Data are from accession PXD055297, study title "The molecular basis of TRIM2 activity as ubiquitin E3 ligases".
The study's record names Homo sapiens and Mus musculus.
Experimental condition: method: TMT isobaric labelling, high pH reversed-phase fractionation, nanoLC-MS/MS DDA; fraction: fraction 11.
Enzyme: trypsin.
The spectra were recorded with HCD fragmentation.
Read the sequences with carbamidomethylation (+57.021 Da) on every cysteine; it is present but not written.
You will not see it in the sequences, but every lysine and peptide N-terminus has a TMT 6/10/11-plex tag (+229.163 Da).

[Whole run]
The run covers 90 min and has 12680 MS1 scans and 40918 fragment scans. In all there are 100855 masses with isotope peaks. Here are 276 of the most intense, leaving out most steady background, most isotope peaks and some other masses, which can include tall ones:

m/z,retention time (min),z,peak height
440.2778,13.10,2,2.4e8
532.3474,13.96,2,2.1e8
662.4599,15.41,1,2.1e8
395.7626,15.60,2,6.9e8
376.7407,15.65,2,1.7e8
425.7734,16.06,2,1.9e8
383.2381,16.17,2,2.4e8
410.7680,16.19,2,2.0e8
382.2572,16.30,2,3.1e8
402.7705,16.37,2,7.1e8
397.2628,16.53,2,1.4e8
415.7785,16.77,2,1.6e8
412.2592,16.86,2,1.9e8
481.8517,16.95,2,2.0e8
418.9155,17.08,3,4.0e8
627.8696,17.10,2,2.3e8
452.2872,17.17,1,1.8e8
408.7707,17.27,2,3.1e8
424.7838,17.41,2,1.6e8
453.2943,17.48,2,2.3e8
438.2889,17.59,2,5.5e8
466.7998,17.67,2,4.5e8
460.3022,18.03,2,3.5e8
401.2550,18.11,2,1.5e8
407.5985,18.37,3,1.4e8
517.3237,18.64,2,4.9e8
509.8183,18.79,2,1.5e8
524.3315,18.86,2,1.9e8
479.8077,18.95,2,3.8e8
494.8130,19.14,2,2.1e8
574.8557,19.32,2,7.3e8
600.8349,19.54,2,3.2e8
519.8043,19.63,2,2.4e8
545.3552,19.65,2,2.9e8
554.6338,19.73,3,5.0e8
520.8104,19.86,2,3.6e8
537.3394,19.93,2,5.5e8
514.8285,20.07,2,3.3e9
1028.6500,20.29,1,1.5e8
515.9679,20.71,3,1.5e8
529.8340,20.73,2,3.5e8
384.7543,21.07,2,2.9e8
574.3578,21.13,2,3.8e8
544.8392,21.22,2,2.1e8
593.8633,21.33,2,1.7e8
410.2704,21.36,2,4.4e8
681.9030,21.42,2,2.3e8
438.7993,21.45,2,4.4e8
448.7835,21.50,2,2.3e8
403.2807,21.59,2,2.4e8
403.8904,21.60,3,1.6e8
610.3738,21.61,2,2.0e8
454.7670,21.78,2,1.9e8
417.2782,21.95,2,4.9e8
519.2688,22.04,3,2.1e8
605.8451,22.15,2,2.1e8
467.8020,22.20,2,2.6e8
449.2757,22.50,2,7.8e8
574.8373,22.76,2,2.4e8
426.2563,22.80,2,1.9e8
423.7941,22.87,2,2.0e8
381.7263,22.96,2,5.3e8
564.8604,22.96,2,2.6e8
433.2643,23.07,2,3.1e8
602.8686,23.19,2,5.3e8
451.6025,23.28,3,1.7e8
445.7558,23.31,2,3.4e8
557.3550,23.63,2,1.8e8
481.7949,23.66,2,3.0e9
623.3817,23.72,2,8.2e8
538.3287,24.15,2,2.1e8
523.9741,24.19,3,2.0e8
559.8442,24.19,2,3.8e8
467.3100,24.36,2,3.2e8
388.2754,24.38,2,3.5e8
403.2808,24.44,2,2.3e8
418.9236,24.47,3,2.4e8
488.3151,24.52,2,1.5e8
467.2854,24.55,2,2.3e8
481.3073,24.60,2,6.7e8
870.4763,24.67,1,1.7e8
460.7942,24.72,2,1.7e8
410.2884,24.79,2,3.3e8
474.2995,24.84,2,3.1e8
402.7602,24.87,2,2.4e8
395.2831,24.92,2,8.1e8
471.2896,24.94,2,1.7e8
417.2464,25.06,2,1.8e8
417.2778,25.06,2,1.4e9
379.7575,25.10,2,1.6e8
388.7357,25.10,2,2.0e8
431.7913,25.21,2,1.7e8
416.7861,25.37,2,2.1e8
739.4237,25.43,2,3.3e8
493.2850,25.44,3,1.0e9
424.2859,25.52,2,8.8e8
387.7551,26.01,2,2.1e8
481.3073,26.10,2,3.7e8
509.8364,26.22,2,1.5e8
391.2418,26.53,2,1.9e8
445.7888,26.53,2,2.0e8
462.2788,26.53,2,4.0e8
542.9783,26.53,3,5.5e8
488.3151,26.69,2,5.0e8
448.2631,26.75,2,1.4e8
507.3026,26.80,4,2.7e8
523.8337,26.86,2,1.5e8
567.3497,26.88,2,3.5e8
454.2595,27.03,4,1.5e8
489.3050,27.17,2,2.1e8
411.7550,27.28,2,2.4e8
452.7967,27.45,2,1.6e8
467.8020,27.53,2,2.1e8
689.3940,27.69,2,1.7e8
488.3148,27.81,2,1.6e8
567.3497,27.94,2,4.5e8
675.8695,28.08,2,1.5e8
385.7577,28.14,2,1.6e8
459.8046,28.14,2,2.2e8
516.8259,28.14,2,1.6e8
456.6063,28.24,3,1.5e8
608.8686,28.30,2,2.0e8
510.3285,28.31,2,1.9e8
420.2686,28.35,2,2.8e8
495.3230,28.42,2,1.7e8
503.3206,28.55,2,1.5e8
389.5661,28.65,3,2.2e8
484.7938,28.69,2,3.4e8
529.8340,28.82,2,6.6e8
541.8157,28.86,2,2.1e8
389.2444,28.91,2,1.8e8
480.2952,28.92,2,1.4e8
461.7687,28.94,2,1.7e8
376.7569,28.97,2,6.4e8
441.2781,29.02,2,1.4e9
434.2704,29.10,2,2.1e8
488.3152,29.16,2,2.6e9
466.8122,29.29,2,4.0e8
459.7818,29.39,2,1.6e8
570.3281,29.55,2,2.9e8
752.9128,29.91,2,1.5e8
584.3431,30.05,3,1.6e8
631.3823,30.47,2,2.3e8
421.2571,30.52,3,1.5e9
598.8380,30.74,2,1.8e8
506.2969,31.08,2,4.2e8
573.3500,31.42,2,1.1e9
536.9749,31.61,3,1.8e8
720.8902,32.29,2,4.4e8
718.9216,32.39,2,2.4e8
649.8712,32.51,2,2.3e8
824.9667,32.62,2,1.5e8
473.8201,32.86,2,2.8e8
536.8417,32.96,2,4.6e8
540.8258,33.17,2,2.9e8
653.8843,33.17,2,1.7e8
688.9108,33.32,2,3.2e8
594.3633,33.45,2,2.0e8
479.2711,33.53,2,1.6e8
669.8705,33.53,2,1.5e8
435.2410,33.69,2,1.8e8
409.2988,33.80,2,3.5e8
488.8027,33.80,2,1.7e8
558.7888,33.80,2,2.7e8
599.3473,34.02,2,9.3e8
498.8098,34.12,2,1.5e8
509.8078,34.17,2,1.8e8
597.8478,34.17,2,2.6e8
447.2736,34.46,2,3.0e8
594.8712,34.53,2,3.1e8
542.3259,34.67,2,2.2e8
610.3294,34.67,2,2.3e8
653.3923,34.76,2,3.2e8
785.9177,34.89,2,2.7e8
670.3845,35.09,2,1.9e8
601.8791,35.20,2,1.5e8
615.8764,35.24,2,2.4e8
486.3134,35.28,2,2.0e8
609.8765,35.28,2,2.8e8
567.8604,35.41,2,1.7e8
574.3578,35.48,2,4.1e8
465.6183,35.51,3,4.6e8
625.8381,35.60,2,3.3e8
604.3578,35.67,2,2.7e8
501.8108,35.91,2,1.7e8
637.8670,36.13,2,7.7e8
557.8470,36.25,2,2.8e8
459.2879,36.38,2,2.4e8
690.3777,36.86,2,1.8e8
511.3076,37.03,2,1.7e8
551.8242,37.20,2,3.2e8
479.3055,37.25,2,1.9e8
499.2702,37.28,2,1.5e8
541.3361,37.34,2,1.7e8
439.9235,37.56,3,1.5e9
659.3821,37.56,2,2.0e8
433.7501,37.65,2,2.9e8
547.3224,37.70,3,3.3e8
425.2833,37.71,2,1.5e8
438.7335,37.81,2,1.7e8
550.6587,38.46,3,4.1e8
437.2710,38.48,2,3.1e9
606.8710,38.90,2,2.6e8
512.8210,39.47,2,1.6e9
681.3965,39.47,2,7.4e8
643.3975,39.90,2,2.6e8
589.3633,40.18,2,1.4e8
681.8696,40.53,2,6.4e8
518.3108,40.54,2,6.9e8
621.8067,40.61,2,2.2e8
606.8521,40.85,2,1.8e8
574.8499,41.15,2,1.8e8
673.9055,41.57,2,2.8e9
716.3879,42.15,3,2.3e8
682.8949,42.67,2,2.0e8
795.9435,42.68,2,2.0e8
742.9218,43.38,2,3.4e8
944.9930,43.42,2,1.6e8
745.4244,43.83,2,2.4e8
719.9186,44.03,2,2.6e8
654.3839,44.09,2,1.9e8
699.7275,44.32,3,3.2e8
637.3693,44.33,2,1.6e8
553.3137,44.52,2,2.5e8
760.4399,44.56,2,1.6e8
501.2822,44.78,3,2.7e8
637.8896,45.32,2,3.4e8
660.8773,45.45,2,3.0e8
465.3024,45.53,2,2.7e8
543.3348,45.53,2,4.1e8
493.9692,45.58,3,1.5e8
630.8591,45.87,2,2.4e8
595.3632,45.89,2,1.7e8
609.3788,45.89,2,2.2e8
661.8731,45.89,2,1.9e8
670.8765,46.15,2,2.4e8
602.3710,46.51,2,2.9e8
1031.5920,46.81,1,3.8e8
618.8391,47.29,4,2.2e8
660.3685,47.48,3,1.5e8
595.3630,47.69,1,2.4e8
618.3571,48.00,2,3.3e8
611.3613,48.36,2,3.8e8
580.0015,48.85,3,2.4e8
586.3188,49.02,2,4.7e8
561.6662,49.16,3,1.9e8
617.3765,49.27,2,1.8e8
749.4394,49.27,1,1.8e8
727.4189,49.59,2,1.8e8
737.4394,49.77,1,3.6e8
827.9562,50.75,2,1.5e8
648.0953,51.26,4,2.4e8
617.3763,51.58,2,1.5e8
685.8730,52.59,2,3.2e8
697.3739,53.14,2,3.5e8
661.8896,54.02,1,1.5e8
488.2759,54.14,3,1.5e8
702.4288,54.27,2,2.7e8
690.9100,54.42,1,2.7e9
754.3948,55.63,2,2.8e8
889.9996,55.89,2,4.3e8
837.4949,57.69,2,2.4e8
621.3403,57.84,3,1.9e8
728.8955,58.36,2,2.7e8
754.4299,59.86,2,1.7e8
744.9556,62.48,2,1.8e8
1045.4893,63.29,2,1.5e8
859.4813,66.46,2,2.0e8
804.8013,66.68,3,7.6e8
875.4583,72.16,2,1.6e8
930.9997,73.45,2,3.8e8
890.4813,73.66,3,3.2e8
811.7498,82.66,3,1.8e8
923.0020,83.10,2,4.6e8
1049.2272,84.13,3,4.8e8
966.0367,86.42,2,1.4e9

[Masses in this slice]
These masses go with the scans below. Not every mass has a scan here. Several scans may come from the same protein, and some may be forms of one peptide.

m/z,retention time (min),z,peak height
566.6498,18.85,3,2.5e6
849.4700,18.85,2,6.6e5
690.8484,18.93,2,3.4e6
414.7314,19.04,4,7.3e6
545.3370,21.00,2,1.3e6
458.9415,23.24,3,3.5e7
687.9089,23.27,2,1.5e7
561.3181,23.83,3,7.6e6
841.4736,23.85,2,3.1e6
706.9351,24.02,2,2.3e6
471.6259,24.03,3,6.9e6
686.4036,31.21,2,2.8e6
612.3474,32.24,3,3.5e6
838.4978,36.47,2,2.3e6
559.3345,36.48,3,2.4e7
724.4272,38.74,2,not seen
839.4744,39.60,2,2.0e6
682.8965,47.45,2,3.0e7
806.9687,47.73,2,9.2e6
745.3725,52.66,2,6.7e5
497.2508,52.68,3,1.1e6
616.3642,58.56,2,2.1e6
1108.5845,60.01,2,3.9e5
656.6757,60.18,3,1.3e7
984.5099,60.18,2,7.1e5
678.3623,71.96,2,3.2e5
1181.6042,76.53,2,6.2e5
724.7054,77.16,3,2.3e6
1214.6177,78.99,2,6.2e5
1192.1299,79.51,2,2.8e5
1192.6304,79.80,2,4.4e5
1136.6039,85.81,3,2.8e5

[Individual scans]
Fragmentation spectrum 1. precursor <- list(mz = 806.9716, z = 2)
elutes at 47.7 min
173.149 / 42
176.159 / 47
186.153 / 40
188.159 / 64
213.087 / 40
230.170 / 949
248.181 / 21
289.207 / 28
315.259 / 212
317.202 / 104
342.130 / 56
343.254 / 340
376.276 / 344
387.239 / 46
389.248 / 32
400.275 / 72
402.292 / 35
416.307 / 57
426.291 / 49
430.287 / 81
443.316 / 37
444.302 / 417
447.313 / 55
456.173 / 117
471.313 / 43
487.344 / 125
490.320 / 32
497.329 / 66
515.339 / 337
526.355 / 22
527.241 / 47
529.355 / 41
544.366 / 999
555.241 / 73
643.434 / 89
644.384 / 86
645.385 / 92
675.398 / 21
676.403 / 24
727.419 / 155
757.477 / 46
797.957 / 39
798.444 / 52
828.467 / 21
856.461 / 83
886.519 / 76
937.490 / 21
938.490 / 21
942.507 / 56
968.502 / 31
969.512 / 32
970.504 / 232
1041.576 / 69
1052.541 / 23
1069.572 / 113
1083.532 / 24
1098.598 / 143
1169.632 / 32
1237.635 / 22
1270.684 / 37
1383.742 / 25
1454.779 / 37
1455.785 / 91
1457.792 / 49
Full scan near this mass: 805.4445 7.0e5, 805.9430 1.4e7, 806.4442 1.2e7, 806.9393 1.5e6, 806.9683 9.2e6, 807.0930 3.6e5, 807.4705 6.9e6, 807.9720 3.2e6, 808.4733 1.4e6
Candidate: LTAPDENVPAK, probability 99%
Protein: DNA topoisomerase 1 (Top1, Q04750)
Peak assignments: 213.087 -> internal PD, 230.170 -> intact tag, 315.259 -> a1, 342.130 -> internal PDE, 343.254 -> b1, 376.276 -> y1, 416.307 -> a2, 426.291 -> b2-H2O, 430.287 -> y2-NH3, 444.302 -> b2, 447.313 -> y2, 456.173 -> internal PDEN, 487.344 -> a3, 497.329 -> b3-H2O, 515.339 -> b3, 526.355 -> y3-H2O, 544.366 -> y3, 555.241 -> internal PDENV, 643.434 -> y4, 727.419 -> b5, 757.477 -> y5, 797.957 -> parent-H2O++, 828.467 -> a6, 856.461 -> b6, 886.519 -> y6, 942.507 -> a7, 970.504 -> b7, 1041.576 -> a8, 1052.541 -> b8-NH3, 1069.572 -> b8, 1098.598 -> y8, 1169.632 -> y9, 1270.684 -> y10

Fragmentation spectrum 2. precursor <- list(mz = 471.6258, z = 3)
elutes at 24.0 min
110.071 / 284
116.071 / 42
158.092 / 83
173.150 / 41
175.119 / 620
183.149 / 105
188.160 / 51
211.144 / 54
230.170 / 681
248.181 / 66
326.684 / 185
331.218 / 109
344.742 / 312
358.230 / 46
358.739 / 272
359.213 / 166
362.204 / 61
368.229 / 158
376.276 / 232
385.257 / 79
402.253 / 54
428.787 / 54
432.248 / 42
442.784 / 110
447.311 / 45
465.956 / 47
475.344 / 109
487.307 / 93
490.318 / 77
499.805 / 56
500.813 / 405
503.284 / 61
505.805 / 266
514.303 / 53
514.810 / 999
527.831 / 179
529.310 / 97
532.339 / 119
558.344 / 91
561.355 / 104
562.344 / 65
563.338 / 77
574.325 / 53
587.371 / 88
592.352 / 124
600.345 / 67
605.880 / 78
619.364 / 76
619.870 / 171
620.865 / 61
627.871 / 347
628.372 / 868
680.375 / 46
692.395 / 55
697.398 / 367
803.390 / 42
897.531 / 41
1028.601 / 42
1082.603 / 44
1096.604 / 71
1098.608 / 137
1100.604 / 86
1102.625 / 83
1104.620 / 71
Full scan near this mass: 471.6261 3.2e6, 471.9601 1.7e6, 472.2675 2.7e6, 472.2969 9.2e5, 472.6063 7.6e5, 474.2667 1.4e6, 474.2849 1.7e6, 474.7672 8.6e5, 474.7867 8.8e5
Candidate: EKPAGSPIR, probability 99%
Protein: MAP kinase-activating death domain protein (Madd, Q80U28)
Peak assignments: 158.092 -> y1-NH3, 175.119 -> y1, 183.149 -> internal PI-CO, 211.144 -> internal PI, 230.170 -> intact tag, 331.218 -> a1, 358.739 -> b2++, 359.213 -> b1, 368.229 -> y3-NH3, 385.257 -> y3, 442.784 -> b4++, 465.956 -> parent-NH3+++, 505.805 -> b6-H2O++, 514.810 -> b6++, 527.831 -> y8++, 529.310 -> y5, 563.338 -> b7++, 600.345 -> y6, 680.375 -> y7-NH3, 697.398 -> y7, 1028.601 -> b6

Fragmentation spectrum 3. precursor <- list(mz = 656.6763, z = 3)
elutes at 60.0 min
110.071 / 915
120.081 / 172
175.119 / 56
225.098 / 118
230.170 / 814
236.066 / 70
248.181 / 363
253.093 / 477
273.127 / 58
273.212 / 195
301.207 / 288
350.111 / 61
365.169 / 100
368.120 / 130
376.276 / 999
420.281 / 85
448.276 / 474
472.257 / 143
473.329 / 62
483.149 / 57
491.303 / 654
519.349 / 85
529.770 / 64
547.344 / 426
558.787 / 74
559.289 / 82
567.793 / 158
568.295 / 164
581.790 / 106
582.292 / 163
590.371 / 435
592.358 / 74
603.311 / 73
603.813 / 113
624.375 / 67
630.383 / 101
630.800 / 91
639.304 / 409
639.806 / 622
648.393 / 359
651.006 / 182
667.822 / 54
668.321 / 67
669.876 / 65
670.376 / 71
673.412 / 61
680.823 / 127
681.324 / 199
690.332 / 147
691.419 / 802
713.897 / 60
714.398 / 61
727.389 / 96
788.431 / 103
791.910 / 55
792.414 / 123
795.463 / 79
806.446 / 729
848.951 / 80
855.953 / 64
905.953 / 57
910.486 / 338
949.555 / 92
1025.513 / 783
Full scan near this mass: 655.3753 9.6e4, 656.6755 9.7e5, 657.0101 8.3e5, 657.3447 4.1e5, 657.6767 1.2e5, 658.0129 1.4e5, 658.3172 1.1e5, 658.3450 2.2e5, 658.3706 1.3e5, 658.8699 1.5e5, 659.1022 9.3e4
Candidate: AFVTFDDHDTVDK, probability 99%
Protein: Heterogeneous nuclear ribonucleoprotein A3 (Hnrnpa3, Q8BG05)
Peak assignments: 110.071 -> immonium H, 120.081 -> immonium F, 225.098 -> internal DH-CO, 230.170 -> intact tag, 253.093 -> internal DH, 273.212 -> a1, 301.207 -> b1, 368.120 -> internal DDH, 376.276 -> y1, 420.281 -> a2, 448.276 -> b2, 472.257 -> y6++, 483.149 -> internal DDHD, 491.303 -> y2, 519.349 -> a3, 529.770 -> y7++, 547.344 -> b3, 581.790 -> b8++, 590.371 -> y3, 630.383 -> b4-H2O, 639.304 -> b9++, 639.806 -> b9++ isotope, 648.393 -> b4, 651.006 -> parent-NH3+++, 673.412 -> y4-H2O, 680.823 -> b10-H2O++, 681.324 -> b10-H2O++ isotope, 691.419 -> y4, 788.431 -> y5-H2O, 795.463 -> b5, 806.446 -> y5, 910.486 -> b6, 1025.513 -> b7

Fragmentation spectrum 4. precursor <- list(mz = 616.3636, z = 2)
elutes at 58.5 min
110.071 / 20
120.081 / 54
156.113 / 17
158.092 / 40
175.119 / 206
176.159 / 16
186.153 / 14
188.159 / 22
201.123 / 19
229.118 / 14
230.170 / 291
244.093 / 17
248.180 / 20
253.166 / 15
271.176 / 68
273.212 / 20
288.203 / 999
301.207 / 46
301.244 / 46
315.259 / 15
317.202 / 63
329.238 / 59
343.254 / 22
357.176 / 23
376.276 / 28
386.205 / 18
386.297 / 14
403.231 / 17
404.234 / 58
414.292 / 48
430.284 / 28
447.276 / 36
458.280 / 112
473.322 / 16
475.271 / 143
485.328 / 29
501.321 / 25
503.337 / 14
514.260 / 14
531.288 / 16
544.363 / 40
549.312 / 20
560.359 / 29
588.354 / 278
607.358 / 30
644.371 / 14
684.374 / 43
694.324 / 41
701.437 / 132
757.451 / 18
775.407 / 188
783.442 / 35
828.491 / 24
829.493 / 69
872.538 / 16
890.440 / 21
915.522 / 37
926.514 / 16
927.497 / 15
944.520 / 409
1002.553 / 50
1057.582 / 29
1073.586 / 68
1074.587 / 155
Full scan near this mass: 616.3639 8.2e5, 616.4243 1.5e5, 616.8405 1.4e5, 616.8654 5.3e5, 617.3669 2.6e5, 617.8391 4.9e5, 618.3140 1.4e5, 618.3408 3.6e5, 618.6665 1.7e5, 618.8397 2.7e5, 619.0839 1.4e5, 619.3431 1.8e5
Candidate: SSALLQDLR, probability 99%
Protein: MAP kinase-activating death domain protein (Madd, Q80U28)
Peak assignments: 158.092 -> y1-NH3, 175.119 -> y1, 201.123 -> internal DL-CO, 229.118 -> internal DL, 230.170 -> intact tag, 244.093 -> internal QD, 271.176 -> y2-NH3, 288.203 -> y2, 317.202 -> b1, 357.176 -> internal LQD, 386.205 -> y3-NH3, 403.231 -> y3, 404.234 -> b2, 447.276 -> a3, 475.271 -> b3, 514.260 -> y4-NH3, 531.288 -> y4, 560.359 -> a4, 588.354 -> b4, 607.358 -> parent-H2O++, 644.371 -> y5, 701.437 -> b5, 757.451 -> y6, 828.491 -> y7, 829.493 -> b6, 915.522 -> y8, 926.514 -> b7-H2O, 927.497 -> b7-NH3, 944.520 -> b7

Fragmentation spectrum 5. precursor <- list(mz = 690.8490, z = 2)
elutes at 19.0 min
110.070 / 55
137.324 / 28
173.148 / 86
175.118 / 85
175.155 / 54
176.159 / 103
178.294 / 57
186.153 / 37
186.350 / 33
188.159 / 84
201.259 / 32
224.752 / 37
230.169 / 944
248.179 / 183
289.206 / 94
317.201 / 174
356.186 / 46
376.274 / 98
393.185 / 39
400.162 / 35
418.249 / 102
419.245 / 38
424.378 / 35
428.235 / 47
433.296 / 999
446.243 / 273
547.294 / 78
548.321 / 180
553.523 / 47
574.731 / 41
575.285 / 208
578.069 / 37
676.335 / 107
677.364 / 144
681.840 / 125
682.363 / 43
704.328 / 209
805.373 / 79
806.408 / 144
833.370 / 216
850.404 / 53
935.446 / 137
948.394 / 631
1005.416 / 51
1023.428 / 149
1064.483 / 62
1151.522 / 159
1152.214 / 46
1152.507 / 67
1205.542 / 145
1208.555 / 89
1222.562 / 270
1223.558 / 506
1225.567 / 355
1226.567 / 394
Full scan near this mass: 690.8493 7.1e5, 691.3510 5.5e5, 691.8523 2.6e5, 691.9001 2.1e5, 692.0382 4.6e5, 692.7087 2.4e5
Candidate: SEEEEDGK, probability 99%
Protein: DNA topoisomerase 1 (Top1, Q04750)
Peak assignments: 230.169 -> intact tag, 289.206 -> a1, 317.201 -> b1, 376.274 -> y1, 418.249 -> a2, 428.235 -> b2-H2O, 433.296 -> y2, 446.243 -> b2, 547.294 -> a3, 548.321 -> y3, 575.285 -> b3, 676.335 -> a4, 677.364 -> y4, 681.840 -> parent-H2O++, 704.328 -> b4, 805.373 -> a5, 806.408 -> y5, 833.370 -> b5, 935.446 -> y6, 948.394 -> b6, 1005.416 -> b7, 1064.483 -> y7

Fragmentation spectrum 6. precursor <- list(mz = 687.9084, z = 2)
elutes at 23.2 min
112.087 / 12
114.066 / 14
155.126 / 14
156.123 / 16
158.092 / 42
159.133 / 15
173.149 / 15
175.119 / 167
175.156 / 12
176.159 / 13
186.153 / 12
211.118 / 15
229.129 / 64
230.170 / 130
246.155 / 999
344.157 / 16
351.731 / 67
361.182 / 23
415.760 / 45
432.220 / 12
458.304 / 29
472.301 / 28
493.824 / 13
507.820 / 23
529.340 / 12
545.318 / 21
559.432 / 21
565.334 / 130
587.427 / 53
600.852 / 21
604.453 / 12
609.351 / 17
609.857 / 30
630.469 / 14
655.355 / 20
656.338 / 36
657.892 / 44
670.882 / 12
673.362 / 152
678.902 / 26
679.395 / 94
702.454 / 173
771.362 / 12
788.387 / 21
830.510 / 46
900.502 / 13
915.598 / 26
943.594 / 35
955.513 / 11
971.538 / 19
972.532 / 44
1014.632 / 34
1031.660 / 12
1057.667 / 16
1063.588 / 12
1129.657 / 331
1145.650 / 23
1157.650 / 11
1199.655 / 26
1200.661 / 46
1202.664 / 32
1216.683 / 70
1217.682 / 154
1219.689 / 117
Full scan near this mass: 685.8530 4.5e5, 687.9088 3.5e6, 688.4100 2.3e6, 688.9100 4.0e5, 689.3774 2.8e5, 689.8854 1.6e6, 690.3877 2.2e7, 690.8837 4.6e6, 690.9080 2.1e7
Candidate: KDQLADAR, probability 99%
Protein: DNA topoisomerase 1 (Top1, Q04750)
Peak assignments: 112.087 -> immonium R-NH3, 158.092 -> y1-NH3, 175.119 -> y1, 229.129 -> y2-NH3, 230.170 -> intact tag, 246.155 -> y2, 344.157 -> y3-NH3, 361.182 -> y3, 432.220 -> y4, 472.301 -> b4++, 507.820 -> b5++, 559.432 -> a1, 565.334 -> b6++, 587.427 -> b1, 600.852 -> b7++, 655.355 -> y6-H2O, 656.338 -> y6-NH3, 673.362 -> y6, 678.902 -> parent-H2O++, 679.395 -> parent-NH3++, 702.454 -> b2, 771.362 -> y7-NH3, 788.387 -> y7, 830.510 -> b3, 915.598 -> a4, 943.594 -> b4, 1014.632 -> b5, 1129.657 -> b6

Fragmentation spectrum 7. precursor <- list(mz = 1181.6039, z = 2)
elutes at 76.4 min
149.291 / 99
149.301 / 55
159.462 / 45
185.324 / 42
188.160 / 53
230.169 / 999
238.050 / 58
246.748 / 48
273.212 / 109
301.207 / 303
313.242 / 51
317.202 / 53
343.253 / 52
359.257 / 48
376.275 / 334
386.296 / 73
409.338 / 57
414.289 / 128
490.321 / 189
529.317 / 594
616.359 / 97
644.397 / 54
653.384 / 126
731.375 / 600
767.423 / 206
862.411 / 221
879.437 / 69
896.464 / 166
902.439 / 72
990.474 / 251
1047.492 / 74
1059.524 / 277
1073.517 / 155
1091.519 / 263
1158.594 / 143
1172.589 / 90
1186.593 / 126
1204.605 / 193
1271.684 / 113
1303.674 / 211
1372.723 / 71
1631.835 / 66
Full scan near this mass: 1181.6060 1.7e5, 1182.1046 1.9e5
Candidate: ALDSDMQTLVYENYNK, probability 99%
Protein: Vacuolar protein sorting-associated protein 51 homolog (Vps51, Q3UVL4)
Peak assignments: 230.169 -> intact tag, 273.212 -> a1, 301.207 -> b1, 376.275 -> y1, 386.296 -> a2, 414.289 -> b2, 490.321 -> y2, 529.317 -> b3, 653.384 -> y3, 731.375 -> b5, 767.423 -> y4, 862.411 -> b6, 879.437 -> y5-NH3, 896.464 -> y5, 990.474 -> b7, 1059.524 -> y6, 1073.517 -> b8-H2O, 1091.519 -> b8, 1158.594 -> y7, 1172.589 -> parent-H2O++, 1186.593 -> b9-H2O, 1204.605 -> b9, 1271.684 -> y8, 1303.674 -> b10, 1372.723 -> y9, 1631.835 -> y11

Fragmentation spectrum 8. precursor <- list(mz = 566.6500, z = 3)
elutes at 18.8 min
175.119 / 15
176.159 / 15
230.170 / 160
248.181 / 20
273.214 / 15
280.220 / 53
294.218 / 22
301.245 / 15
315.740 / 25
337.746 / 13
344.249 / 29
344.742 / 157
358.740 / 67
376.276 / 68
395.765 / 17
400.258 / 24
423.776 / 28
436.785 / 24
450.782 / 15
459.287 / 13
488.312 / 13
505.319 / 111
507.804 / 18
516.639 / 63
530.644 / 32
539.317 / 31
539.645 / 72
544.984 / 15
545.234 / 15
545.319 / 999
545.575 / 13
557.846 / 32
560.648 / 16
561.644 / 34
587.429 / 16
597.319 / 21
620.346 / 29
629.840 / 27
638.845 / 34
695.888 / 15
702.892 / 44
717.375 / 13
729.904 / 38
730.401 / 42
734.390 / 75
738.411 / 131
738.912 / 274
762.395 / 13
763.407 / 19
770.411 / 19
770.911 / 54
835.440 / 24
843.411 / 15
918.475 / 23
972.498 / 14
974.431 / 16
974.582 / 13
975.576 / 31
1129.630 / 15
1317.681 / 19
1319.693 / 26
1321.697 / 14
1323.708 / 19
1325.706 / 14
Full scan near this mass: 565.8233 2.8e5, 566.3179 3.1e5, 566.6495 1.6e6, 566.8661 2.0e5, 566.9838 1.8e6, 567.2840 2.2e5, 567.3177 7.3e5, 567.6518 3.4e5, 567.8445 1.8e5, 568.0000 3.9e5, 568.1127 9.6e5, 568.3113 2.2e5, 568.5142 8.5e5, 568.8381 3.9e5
Candidate: KEM(ox)TNDEK, probability 90%
Protein: DNA topoisomerase 1 (Top1, Q04750)
Peak assignments: 230.170 -> intact tag, 294.218 -> b1++, 358.740 -> b2++, 376.276 -> y1, 505.319 -> y2, 545.319 -> parent-CH4SO+++, 560.648 -> parent-H2O+++, 587.429 -> b1, 597.319 -> b6++, 620.346 -> y3, 734.390 -> y4, 835.440 -> y5, 918.475 -> y6-CH4SO, 1129.630 -> b6-CH4SO

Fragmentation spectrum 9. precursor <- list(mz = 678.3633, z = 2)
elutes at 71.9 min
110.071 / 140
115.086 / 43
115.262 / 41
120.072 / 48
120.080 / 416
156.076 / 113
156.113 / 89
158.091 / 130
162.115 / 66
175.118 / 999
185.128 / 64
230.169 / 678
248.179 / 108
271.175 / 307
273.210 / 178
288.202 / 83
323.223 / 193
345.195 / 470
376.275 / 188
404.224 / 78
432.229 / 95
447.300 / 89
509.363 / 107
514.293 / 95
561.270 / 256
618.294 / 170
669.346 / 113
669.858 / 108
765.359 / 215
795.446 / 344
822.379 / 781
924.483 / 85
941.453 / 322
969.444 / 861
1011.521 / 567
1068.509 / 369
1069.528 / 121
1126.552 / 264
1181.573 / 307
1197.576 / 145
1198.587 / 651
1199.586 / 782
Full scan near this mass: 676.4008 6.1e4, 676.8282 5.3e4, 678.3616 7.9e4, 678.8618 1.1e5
Candidate: DSEGFGFVLR, probability 99%
Protein: SH3 and multiple ankyrin repeat domains protein 1 (Shank1, D3YZU1)
Peak assignments: 120.080 -> immonium F, 158.091 -> y1-NH3, 175.118 -> y1, 230.169 -> intact tag, 271.175 -> y2-NH3, 288.202 -> y2, 345.195 -> b1, 432.229 -> b2, 561.270 -> b3, 618.294 -> b4, 669.346 -> parent-H2O++, 765.359 -> b5, 795.446 -> y7, 822.379 -> b6, 924.483 -> y8, 941.453 -> a7, 969.444 -> b7, 1011.521 -> y9, 1068.509 -> b8

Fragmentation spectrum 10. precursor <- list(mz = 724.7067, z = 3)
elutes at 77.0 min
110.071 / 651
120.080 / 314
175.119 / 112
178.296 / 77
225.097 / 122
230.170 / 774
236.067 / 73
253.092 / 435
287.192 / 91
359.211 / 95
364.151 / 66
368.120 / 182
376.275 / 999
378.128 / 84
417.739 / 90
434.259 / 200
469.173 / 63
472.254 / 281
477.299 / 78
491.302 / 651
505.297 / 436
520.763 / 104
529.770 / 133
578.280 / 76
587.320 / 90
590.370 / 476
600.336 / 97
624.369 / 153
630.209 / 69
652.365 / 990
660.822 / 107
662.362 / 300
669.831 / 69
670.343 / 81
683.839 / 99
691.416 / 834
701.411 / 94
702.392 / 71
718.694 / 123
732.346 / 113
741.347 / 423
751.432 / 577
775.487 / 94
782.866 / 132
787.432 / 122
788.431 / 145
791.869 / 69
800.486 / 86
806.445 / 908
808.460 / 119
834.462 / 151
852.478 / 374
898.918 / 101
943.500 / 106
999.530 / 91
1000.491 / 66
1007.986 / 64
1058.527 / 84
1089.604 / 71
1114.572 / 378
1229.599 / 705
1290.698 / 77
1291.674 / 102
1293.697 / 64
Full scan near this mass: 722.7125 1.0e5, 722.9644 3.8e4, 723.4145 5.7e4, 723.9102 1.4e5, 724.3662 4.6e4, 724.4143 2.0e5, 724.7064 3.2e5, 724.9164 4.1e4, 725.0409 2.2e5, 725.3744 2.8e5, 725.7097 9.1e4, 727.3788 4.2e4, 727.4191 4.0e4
Compared with scan 3, this peptide measures about 204.09 Da heavier. The peaks in common include that scan's y1, y2, y3, y4, y5, y6++ and y7++. Moved by the same mass: scan 3's b1 to 505.297 (b3 here), b2 to 652.365 (b4 here), b3 to 751.432 (b5 here), b4 to 852.478 (b6 here), b6 to 1114.572 (b8 here).
Candidate: GFAFVTFDDHDTVDK, probability 99%
Protein: Heterogeneous nuclear ribonucleoprotein A3 (Hnrnpa3, Q8BG05)
Peak assignments: 110.071 -> immonium H, 120.080 -> immonium F, 225.097 -> internal DH-CO, 230.170 -> intact tag, 253.092 -> internal DH, 287.192 -> b1, 364.151 -> internal TFD, 368.120 -> internal DDH, 376.275 -> y1, 378.128 -> internal FDD, 434.259 -> b2, 472.254 -> y6++, 477.299 -> a3, 491.302 -> y2, 505.297 -> b3, 520.763 -> y7-H2O++, 529.770 -> y7++, 578.280 -> y8-H2O++, 590.370 -> y3, 624.369 -> a4, 652.365 -> b4, 660.822 -> y9++, 683.839 -> b10++, 691.416 -> y4, 718.694 -> parent-H2O+++, 732.346 -> b11-H2O++, 741.347 -> b11++, 751.432 -> b5, 782.866 -> b12-H2O++, 788.431 -> y5-H2O, 791.869 -> b12++, 806.445 -> y5, 834.462 -> b6-H2O, 852.478 -> b6, 898.918 -> b14++, 943.500 -> y6, 1058.527 -> y7, 1114.572 -> b8, 1229.599 -> b9

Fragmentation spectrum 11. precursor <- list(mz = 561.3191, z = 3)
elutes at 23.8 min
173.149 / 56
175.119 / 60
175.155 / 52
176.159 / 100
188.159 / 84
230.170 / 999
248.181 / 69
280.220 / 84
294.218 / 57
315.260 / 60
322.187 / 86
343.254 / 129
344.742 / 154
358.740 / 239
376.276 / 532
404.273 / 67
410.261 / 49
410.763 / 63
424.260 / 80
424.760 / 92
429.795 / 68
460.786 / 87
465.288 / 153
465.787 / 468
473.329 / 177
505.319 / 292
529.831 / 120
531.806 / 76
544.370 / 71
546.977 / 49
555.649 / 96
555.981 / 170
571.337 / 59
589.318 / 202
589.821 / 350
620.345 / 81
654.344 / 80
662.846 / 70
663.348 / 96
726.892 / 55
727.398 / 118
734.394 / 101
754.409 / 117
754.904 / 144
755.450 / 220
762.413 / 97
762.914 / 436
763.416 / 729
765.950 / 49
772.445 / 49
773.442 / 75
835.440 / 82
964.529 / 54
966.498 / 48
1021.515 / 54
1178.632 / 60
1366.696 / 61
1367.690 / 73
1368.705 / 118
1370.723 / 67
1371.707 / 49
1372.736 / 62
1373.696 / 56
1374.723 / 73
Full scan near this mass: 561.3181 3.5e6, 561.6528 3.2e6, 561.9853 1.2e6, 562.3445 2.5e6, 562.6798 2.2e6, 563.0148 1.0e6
Relative to scan 8, the neutral mass is about 15.99 Da lighter. Recurring here: that scan's b1++, b2++, y1, y2, y3, y4 and y5. Moved by the same mass, divided by the ion's charge: that scan's b6++ to 589.318.
Candidate: KEMTNDEK, probability 99%
Protein: DNA topoisomerase 1 (Top1, Q04750)
Peak assignments: 230.170 -> intact tag, 294.218 -> b1++, 358.740 -> b2++, 376.276 -> y1, 424.260 -> b3++, 505.319 -> y2, 531.806 -> b5++, 555.649 -> parent-NH3+++, 555.981 -> parent-NH3+++ isotope, 589.318 -> b6++, 620.345 -> y3, 734.394 -> y4, 835.440 -> y5

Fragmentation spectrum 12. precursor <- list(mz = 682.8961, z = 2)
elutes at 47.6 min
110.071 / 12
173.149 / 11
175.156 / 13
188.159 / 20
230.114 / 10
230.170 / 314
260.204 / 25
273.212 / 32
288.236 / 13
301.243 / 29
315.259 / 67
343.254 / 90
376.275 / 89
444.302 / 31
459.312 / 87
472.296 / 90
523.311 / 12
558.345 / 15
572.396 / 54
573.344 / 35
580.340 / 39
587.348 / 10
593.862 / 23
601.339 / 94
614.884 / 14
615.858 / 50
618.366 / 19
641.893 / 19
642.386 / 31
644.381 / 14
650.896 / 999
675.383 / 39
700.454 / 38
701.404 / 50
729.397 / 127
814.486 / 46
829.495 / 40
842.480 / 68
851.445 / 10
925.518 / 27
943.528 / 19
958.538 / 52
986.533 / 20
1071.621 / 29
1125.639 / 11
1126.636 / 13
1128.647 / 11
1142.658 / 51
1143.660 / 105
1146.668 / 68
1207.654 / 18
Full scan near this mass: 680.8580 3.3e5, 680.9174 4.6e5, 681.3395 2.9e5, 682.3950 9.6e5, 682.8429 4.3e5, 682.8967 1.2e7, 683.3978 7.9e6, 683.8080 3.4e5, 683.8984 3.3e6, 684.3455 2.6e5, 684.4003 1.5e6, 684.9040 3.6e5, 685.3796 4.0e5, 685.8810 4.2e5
Candidate: LEEQLM(ox)K, probability 99%
Protein: DNA topoisomerase 1 (Top1, Q04750)
Peak assignments: 230.170 -> intact tag, 315.259 -> a1, 343.254 -> b1, 376.275 -> y1, 444.302 -> a2, 459.312 -> y2-CH4SO, 472.296 -> b2, 523.311 -> y2, 572.396 -> y3-CH4SO, 573.344 -> a3, 601.339 -> b3, 650.896 -> parent-CH4SO++, 700.454 -> y4-CH4SO, 701.404 -> a4, 729.397 -> b4, 814.486 -> a5, 829.495 -> y5-CH4SO, 842.480 -> b5, 925.518 -> b6-CH4SO, 958.538 -> y6-CH4SO

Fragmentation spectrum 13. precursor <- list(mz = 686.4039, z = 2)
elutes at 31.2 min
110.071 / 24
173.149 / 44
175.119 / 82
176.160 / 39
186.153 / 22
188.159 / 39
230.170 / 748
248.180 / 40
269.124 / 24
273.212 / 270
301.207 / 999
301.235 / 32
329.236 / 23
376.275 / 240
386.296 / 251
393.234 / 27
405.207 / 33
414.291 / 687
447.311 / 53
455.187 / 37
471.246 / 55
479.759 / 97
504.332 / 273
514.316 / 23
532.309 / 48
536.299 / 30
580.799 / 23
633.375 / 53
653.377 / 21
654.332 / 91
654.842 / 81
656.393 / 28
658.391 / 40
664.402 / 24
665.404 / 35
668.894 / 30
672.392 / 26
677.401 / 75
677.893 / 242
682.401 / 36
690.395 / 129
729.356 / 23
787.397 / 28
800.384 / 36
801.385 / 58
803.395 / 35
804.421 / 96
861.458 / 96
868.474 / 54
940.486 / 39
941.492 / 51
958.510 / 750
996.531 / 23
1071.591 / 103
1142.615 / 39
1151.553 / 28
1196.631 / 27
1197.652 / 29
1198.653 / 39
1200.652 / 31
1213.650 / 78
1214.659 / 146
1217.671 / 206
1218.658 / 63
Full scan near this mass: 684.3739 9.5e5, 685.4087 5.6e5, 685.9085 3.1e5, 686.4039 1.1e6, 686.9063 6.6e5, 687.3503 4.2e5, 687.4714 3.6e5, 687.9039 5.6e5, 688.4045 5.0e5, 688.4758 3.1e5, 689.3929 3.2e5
Candidate: ALPGNGEGAK, probability 99%
Protein: Transmembrane protein 119 (Tmem119, Q8R138)
Peak assignments: 230.170 -> intact tag, 269.124 -> internal PGN, 273.212 -> a1, 301.207 -> b1, 376.275 -> y1, 386.296 -> a2, 414.291 -> b2, 447.311 -> y2, 455.187 -> internal PGNGE, 471.246 -> y8-NH3++, 479.759 -> y8++, 504.332 -> y3, 536.299 -> y9++, 633.375 -> y4, 664.402 -> b5-H2O, 672.392 -> y5-H2O, 677.401 -> parent-H2O++, 677.893 -> parent-NH3++, 682.401 -> b5, 690.395 -> y5, 861.458 -> y7, 868.474 -> b7, 940.486 -> y8-H2O, 941.492 -> y8-NH3, 958.510 -> y8, 996.531 -> b9, 1071.591 -> y9

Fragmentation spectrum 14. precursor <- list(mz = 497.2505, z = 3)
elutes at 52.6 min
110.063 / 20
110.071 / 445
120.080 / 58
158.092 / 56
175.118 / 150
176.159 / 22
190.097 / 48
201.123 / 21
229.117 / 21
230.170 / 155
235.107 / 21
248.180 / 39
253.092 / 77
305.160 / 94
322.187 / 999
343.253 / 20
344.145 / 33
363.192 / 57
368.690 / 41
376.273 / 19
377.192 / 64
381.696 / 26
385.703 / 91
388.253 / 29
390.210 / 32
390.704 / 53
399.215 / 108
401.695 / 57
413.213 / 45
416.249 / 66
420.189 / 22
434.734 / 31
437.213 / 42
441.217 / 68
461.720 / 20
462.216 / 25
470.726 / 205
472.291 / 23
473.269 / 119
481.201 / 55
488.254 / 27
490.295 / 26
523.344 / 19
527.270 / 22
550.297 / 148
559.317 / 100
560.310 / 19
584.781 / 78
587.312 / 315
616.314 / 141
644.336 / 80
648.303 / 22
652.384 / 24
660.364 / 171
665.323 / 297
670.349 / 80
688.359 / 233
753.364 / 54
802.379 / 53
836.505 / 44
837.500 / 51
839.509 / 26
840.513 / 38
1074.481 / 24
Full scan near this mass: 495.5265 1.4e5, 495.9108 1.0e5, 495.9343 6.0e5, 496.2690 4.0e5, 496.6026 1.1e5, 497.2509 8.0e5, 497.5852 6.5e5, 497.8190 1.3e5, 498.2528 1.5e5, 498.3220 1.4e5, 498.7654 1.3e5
Candidate: WGNTHDLDFR, probability 99%
Protein: Multifunctional protein CAD (Cad, B2RQC6)
Peak assignments: 110.071 -> immonium H, 120.080 -> immonium F, 158.092 -> y1-NH3, 175.118 -> y1, 201.123 -> internal DL-CO, 229.117 -> internal DL, 230.170 -> intact tag, 253.092 -> internal HD, 305.160 -> y2-NH3, 322.187 -> y2, 344.145 -> internal DLD, 388.253 -> a1, 401.695 -> y6++, 413.213 -> b5++, 416.249 -> b1, 420.189 -> y3-NH3, 437.213 -> y3, 461.720 -> b6-H2O++, 462.216 -> b6-NH3++, 470.726 -> b6++, 473.269 -> b2, 481.201 -> internal HDLD, 527.270 -> b7++, 550.297 -> y4, 559.317 -> a3, 584.781 -> b8++, 587.312 -> b3, 648.303 -> y5-NH3, 660.364 -> a4, 665.323 -> y5, 670.349 -> b4-H2O, 688.359 -> b4, 802.379 -> y6

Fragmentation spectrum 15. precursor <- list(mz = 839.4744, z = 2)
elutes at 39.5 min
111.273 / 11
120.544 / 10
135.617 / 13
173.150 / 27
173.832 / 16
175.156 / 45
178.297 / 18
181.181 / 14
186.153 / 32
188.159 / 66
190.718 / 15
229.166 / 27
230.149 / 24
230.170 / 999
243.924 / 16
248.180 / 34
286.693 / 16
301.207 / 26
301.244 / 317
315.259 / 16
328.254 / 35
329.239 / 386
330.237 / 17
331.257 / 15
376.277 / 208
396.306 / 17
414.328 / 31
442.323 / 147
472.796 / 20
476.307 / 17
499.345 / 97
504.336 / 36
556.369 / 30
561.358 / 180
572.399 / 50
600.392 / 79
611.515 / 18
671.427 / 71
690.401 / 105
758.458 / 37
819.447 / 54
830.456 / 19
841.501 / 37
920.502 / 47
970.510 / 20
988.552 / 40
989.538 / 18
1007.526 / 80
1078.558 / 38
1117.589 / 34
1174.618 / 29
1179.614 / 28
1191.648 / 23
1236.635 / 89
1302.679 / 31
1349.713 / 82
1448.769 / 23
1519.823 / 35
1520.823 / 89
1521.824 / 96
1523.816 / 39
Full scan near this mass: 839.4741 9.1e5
Candidate: ARWTPFEGQK, probability 65%
Protein: Multifunctional protein CAD (Cad, B2RQC6), if the peptide is right
Peak assignments: 230.170 -> intact tag, 301.207 -> b1, 376.277 -> y1, 504.336 -> y2, 561.358 -> y3, 690.401 -> y4, 819.447 -> y5-H2O, 841.501 -> b5, 988.552 -> b6, 1117.589 -> b7, 1174.618 -> b8, 1302.679 -> b9

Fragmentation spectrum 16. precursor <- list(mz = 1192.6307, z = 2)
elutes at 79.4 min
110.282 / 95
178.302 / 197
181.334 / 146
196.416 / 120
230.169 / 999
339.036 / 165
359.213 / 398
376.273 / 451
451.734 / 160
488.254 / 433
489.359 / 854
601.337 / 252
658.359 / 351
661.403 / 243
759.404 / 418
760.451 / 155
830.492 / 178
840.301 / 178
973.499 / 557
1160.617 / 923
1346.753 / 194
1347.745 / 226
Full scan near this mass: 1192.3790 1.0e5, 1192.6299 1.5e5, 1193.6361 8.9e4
Candidate: EELGTVN(deam)GM(ox)TITMVGDLK as its M+1 isotope, probability 90%
Protein: Multifunctional protein CAD (Cad, B2RQC6)
Peak assignments: 230.169 -> intact tag, 359.213 -> b1, 376.273 -> y1, 488.254 -> b2, 489.359 -> y2, 601.337 -> b3, 658.359 -> b4, 661.403 -> y4, 759.404 -> b5, 973.499 -> b7, 1346.753 -> y11-CH4SO

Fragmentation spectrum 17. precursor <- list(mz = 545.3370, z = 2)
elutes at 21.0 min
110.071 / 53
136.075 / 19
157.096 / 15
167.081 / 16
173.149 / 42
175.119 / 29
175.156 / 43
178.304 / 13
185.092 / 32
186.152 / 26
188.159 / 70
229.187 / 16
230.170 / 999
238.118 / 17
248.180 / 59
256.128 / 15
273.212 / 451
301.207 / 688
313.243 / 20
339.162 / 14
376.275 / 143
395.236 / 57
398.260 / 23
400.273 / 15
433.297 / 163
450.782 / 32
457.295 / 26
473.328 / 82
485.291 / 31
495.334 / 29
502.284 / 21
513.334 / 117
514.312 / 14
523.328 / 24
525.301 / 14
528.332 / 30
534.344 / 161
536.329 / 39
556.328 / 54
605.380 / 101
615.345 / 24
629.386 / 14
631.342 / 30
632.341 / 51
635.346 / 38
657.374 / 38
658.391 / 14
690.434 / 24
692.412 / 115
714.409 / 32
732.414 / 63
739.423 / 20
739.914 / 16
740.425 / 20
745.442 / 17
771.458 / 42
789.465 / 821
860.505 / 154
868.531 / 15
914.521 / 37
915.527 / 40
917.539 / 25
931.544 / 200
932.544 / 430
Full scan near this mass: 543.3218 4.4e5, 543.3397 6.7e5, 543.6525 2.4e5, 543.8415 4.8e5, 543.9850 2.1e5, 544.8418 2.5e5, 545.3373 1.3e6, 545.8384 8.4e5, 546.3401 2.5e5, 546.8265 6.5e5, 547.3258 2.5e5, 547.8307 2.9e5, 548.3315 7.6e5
Candidate: APSATGK, probability 99%
Protein: MAP kinase-activating death domain protein (Madd, Q80U28)
Peak assignments: 157.096 -> internal PS-CO, 167.081 -> internal PS-H2O, 185.092 -> internal PS, 230.170 -> intact tag, 238.118 -> internal PSA-H2O, 256.128 -> internal PSA, 273.212 -> a1, 301.207 -> b1, 376.275 -> y1, 395.236 -> y6++, 398.260 -> b2, 433.297 -> y2, 457.295 -> a3, 485.291 -> b3, 528.332 -> a4, 534.344 -> y3, 536.329 -> parent-H2O++, 556.328 -> b4, 605.380 -> y4, 657.374 -> b5, 692.412 -> y5, 771.458 -> y6-H2O, 789.465 -> y6

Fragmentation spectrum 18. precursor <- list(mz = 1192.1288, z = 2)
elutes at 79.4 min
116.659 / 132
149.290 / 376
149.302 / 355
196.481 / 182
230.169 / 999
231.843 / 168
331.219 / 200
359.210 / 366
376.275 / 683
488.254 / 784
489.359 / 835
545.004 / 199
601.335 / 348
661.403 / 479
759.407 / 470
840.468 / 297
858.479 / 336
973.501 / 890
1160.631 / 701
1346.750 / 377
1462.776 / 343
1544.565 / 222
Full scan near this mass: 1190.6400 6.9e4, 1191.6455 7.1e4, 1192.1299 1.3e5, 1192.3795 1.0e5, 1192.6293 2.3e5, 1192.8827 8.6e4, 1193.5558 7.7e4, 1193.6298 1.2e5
Candidate: EELGTVN(deam)GM(ox)TITMVGDLK, probability 90%
Protein: Multifunctional protein CAD (Cad, B2RQC6)
Peak assignments: 230.169 -> intact tag, 331.219 -> a1, 359.210 -> b1, 376.275 -> y1, 488.254 -> b2, 489.359 -> y2, 601.335 -> b3, 661.403 -> y4, 759.407 -> b5, 840.468 -> b6-H2O, 858.479 -> b6, 973.501 -> b7, 1346.750 -> y11-CH4SO

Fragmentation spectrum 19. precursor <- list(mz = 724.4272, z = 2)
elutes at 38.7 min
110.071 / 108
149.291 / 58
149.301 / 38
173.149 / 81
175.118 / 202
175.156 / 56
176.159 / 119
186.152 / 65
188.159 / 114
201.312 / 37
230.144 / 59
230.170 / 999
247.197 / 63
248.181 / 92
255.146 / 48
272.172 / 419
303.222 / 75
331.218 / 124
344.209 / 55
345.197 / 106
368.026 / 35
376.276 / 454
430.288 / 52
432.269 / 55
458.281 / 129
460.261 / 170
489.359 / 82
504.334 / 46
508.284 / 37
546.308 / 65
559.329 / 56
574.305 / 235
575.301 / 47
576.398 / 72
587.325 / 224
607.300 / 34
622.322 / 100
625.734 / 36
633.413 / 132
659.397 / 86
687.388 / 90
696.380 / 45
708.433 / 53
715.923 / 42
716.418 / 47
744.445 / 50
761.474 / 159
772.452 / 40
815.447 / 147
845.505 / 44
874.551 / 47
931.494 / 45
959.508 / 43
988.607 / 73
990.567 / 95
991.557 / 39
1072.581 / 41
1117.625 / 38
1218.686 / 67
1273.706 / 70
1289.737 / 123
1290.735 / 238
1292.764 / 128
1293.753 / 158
Candidate: TENIQGSIK, probability 99%
Protein: DNA topoisomerase 1 (Top1, Q04750)
Peak assignments: 230.170 -> intact tag, 303.222 -> a1, 331.218 -> b1, 376.276 -> y1, 432.269 -> a2, 460.261 -> b2, 489.359 -> y2, 546.308 -> a3, 559.329 -> y8++, 574.305 -> b3, 576.398 -> y3, 633.413 -> y4, 659.397 -> a4, 687.388 -> b4, 715.923 -> parent-NH3++, 716.418 -> parent-NH3++ isotope, 744.445 -> y5-NH3, 761.474 -> y5, 815.447 -> b5, 874.551 -> y6, 959.508 -> b7, 988.607 -> y7, 1072.581 -> b8, 1117.625 -> y8

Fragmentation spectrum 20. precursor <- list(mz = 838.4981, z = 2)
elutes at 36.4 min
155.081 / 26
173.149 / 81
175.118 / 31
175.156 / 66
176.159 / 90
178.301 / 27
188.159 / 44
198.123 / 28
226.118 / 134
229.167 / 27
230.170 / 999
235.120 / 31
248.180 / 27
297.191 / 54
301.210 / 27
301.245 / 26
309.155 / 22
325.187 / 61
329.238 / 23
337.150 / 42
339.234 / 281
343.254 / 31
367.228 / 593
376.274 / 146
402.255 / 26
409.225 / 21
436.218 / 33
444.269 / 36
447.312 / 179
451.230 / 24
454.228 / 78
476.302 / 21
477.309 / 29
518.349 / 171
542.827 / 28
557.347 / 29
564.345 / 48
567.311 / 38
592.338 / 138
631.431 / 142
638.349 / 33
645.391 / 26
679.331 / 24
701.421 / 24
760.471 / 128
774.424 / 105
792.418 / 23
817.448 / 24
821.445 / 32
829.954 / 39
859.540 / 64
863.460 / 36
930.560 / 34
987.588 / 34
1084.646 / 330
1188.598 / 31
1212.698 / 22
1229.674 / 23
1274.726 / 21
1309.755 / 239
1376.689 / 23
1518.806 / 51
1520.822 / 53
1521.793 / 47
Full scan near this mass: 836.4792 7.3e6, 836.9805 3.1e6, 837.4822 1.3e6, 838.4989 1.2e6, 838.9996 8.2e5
Candidate: HPQPGAVELAAK, probability 99%
Protein: Multifunctional protein CAD (Cad, B2RQC6)
Peak assignments: 155.081 -> internal PG, 198.123 -> internal PQ-CO, 226.118 -> internal PQ, 230.170 -> intact tag, 325.187 -> internal PGAV, 339.234 -> a1, 367.228 -> b1, 376.274 -> y1, 409.225 -> b6++, 447.312 -> y2, 451.230 -> internal PQPGA, 454.228 -> internal PGAVE, 518.349 -> y3, 542.827 -> y9++, 564.345 -> a3, 567.311 -> internal PGAVEL, 592.338 -> b3, 631.431 -> y4, 760.471 -> y5, 817.448 -> b6, 859.540 -> y6, 930.560 -> y7, 987.588 -> y8, 1084.646 -> y9, 1212.698 -> y10, 1229.674 -> b10, 1309.755 -> y11

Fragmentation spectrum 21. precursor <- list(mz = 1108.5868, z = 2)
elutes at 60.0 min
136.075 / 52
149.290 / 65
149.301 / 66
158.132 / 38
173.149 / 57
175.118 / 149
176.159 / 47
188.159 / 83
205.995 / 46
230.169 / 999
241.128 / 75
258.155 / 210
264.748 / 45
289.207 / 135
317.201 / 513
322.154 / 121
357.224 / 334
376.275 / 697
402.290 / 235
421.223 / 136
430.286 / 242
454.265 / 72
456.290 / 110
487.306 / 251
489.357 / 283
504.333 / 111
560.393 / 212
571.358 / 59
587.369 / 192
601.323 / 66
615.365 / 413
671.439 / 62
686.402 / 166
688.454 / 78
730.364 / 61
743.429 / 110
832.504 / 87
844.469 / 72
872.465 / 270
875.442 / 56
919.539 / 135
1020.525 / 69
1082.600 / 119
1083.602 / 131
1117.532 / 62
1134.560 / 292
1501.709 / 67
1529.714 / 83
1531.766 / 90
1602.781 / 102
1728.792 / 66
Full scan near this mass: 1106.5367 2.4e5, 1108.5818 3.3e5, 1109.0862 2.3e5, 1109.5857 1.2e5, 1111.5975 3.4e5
Candidate: SIGQAGEFDYSGSQAIK, probability 99%
Protein: Multifunctional protein CAD (Cad, B2RQC6)
Peak assignments: 136.075 -> immonium Y, 230.169 -> intact tag, 289.207 -> a1, 317.201 -> b1, 376.275 -> y1, 402.290 -> a2, 430.286 -> b2, 487.306 -> b3, 489.357 -> y2, 560.393 -> y3, 587.369 -> a4, 615.365 -> b4, 686.402 -> b5, 688.454 -> y4, 743.429 -> b6, 832.504 -> y6, 844.469 -> a7, 872.465 -> b7, 919.539 -> y7, 1082.600 -> y8, 1083.602 -> y8 isotope, 1117.532 -> b9-NH3, 1134.560 -> b9

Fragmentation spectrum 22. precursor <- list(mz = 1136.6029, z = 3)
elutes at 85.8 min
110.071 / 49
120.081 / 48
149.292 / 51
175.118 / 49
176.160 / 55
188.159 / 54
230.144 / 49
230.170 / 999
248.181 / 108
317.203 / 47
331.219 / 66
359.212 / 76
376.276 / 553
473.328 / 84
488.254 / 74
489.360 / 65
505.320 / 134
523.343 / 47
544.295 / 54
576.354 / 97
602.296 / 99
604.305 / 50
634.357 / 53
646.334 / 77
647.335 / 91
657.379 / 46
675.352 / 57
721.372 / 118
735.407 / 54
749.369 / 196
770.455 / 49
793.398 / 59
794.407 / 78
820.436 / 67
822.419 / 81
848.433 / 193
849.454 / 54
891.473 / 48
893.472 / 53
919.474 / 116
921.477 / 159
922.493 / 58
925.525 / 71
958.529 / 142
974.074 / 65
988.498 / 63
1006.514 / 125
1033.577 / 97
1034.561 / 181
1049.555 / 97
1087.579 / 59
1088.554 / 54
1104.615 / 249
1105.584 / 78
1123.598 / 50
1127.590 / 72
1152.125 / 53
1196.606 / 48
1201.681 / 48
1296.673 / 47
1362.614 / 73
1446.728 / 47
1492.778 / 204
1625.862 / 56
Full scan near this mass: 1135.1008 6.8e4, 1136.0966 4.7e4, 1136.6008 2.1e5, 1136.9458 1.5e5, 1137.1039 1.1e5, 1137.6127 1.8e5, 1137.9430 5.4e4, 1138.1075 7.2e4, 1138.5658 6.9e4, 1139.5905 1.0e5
Candidate: EENFVASVGPEGIKPVFDLGETEEK, probability 90%
Protein: a variant or close relative of MAP kinase-activating death domain protein (Madd, Q80U28)
Peak assignments: 120.081 -> immonium F, 230.170 -> intact tag, 331.219 -> a1, 359.212 -> b1, 376.276 -> y1, 488.254 -> b2, 505.320 -> y2, 602.296 -> b3, 634.357 -> y3, 721.372 -> a4, 735.407 -> y4, 749.369 -> b4, 820.436 -> a5, 848.433 -> b5, 891.473 -> a6, 919.474 -> b6, 921.477 -> y6, 925.525 -> y12++, 958.529 -> b14++, 988.498 -> b7-H2O, 1006.514 -> b7, 1034.561 -> y7, 1087.579 -> b8-H2O, 1088.554 -> b8-NH3, 1105.584 -> b8, 1123.598 -> y16++, 1152.125 -> y17++, 1201.681 -> y18++, 1296.673 -> y9, 1492.778 -> y11

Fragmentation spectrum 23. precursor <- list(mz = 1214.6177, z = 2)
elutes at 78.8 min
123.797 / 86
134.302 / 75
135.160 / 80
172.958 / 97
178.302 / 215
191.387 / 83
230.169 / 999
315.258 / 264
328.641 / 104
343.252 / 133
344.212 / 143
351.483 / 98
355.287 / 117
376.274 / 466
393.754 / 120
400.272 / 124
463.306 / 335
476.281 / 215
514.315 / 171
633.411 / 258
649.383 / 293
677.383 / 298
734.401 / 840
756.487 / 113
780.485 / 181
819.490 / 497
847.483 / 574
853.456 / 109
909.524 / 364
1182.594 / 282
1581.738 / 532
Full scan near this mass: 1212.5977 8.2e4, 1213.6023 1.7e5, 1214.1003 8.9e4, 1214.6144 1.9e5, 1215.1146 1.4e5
Candidate: IGNYGIPSDEEDEFGLSK, probability 99%
Protein: Multifunctional protein CAD (Cad, B2RQC6)
Peak assignments: 230.169 -> intact tag, 315.258 -> a1, 343.252 -> b1, 376.274 -> y1, 400.272 -> b2, 463.306 -> y2, 514.315 -> b3, 633.411 -> y4, 649.383 -> a4, 677.383 -> b4, 734.401 -> b5, 780.485 -> y5, 819.490 -> a6, 847.483 -> b6, 909.524 -> y6, 1581.738 -> y12

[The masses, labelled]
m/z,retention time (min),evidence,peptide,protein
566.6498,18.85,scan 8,KEM(ox)TNDEK,Top1
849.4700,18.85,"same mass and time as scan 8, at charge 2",KEM(ox)TNDEK,Top1
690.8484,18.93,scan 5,SEEEEDGK,Top1
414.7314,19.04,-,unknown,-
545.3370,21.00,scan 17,APSATGK,Madd
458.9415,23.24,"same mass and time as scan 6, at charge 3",KDQLADAR,Top1
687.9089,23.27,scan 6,KDQLADAR,Top1
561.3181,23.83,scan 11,KEMTNDEK,Top1
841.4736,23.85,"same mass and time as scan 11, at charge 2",KEMTNDEK,Top1
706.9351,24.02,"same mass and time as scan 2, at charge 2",EKPAGSPIR,Madd
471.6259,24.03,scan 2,EKPAGSPIR,Madd
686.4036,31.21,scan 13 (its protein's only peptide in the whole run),ALPGNGEGAK,Tmem119 (rests on one peptide)
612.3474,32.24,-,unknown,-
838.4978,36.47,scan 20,HPQPGAVELAAK,Cad
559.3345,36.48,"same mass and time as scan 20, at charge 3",HPQPGAVELAAK,Cad
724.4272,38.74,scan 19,TENIQGSIK,Top1
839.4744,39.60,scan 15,ARWTPFEGQK (uncertain),"Cad, if the peptide is right"
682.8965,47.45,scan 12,LEEQLM(ox)K,Top1
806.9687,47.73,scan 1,LTAPDENVPAK,Top1
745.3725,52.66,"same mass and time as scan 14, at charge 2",WGNTHDLDFR,Cad
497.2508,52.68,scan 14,WGNTHDLDFR,Cad
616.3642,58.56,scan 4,SSALLQDLR,Madd
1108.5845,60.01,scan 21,SIGQAGEFDYSGSQAIK,Cad
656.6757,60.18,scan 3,AFVTFDDHDTVDK,Hnrnpa3
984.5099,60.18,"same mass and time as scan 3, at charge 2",AFVTFDDHDTVDK,Hnrnpa3
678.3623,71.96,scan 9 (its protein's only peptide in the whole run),DSEGFGFVLR,Shank1 (rests on one peptide)
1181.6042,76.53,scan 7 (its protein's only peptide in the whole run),ALDSDMQTLVYENYNK,Vps51 (rests on one peptide)
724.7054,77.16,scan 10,GFAFVTFDDHDTVDK,Hnrnpa3
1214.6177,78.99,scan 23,IGNYGIPSDEEDEFGLSK,Cad
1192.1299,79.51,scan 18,EELGTVN(deam)GM(ox)TITMVGDLK,Cad
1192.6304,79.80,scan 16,EELGTVN(deam)GM(ox)TITMVGDLK as its M+1 isotope,Cad
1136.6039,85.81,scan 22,EENFVASVGPEGIKPVFDLGETEEK,a variant or close relative of Madd

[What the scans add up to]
- Scans 1, 5, 6, 8, 11, 12 and 19: 6 peptides of DNA topoisomerase 1 (Top1, Q04750). These scans cover residues 167-174, 286-293, 419-427, 607-617, 657-664 and 696-702 of its 767 residues.
- Scans 2, 4, 17 and 22: 4 peptides of MAP kinase-activating death domain protein (Madd, Q80U28) or of its close relatives.
- Scans 3 and 10: 2 peptides of Heterogeneous nuclear ribonucleoprotein A3 (Hnrnpa3, Q8BG05). These scans cover residues 168-182 of its 379 residues.
- Scans 14, 16, 18, 20, 21 and 23: 5 peptides of Multifunctional protein CAD (Cad, B2RQC6). These scans cover residues 57-74, 405-421, 922-931, 2025-2036 and 2065-2082 of its 2225 residues. Scan 15 may belong here too.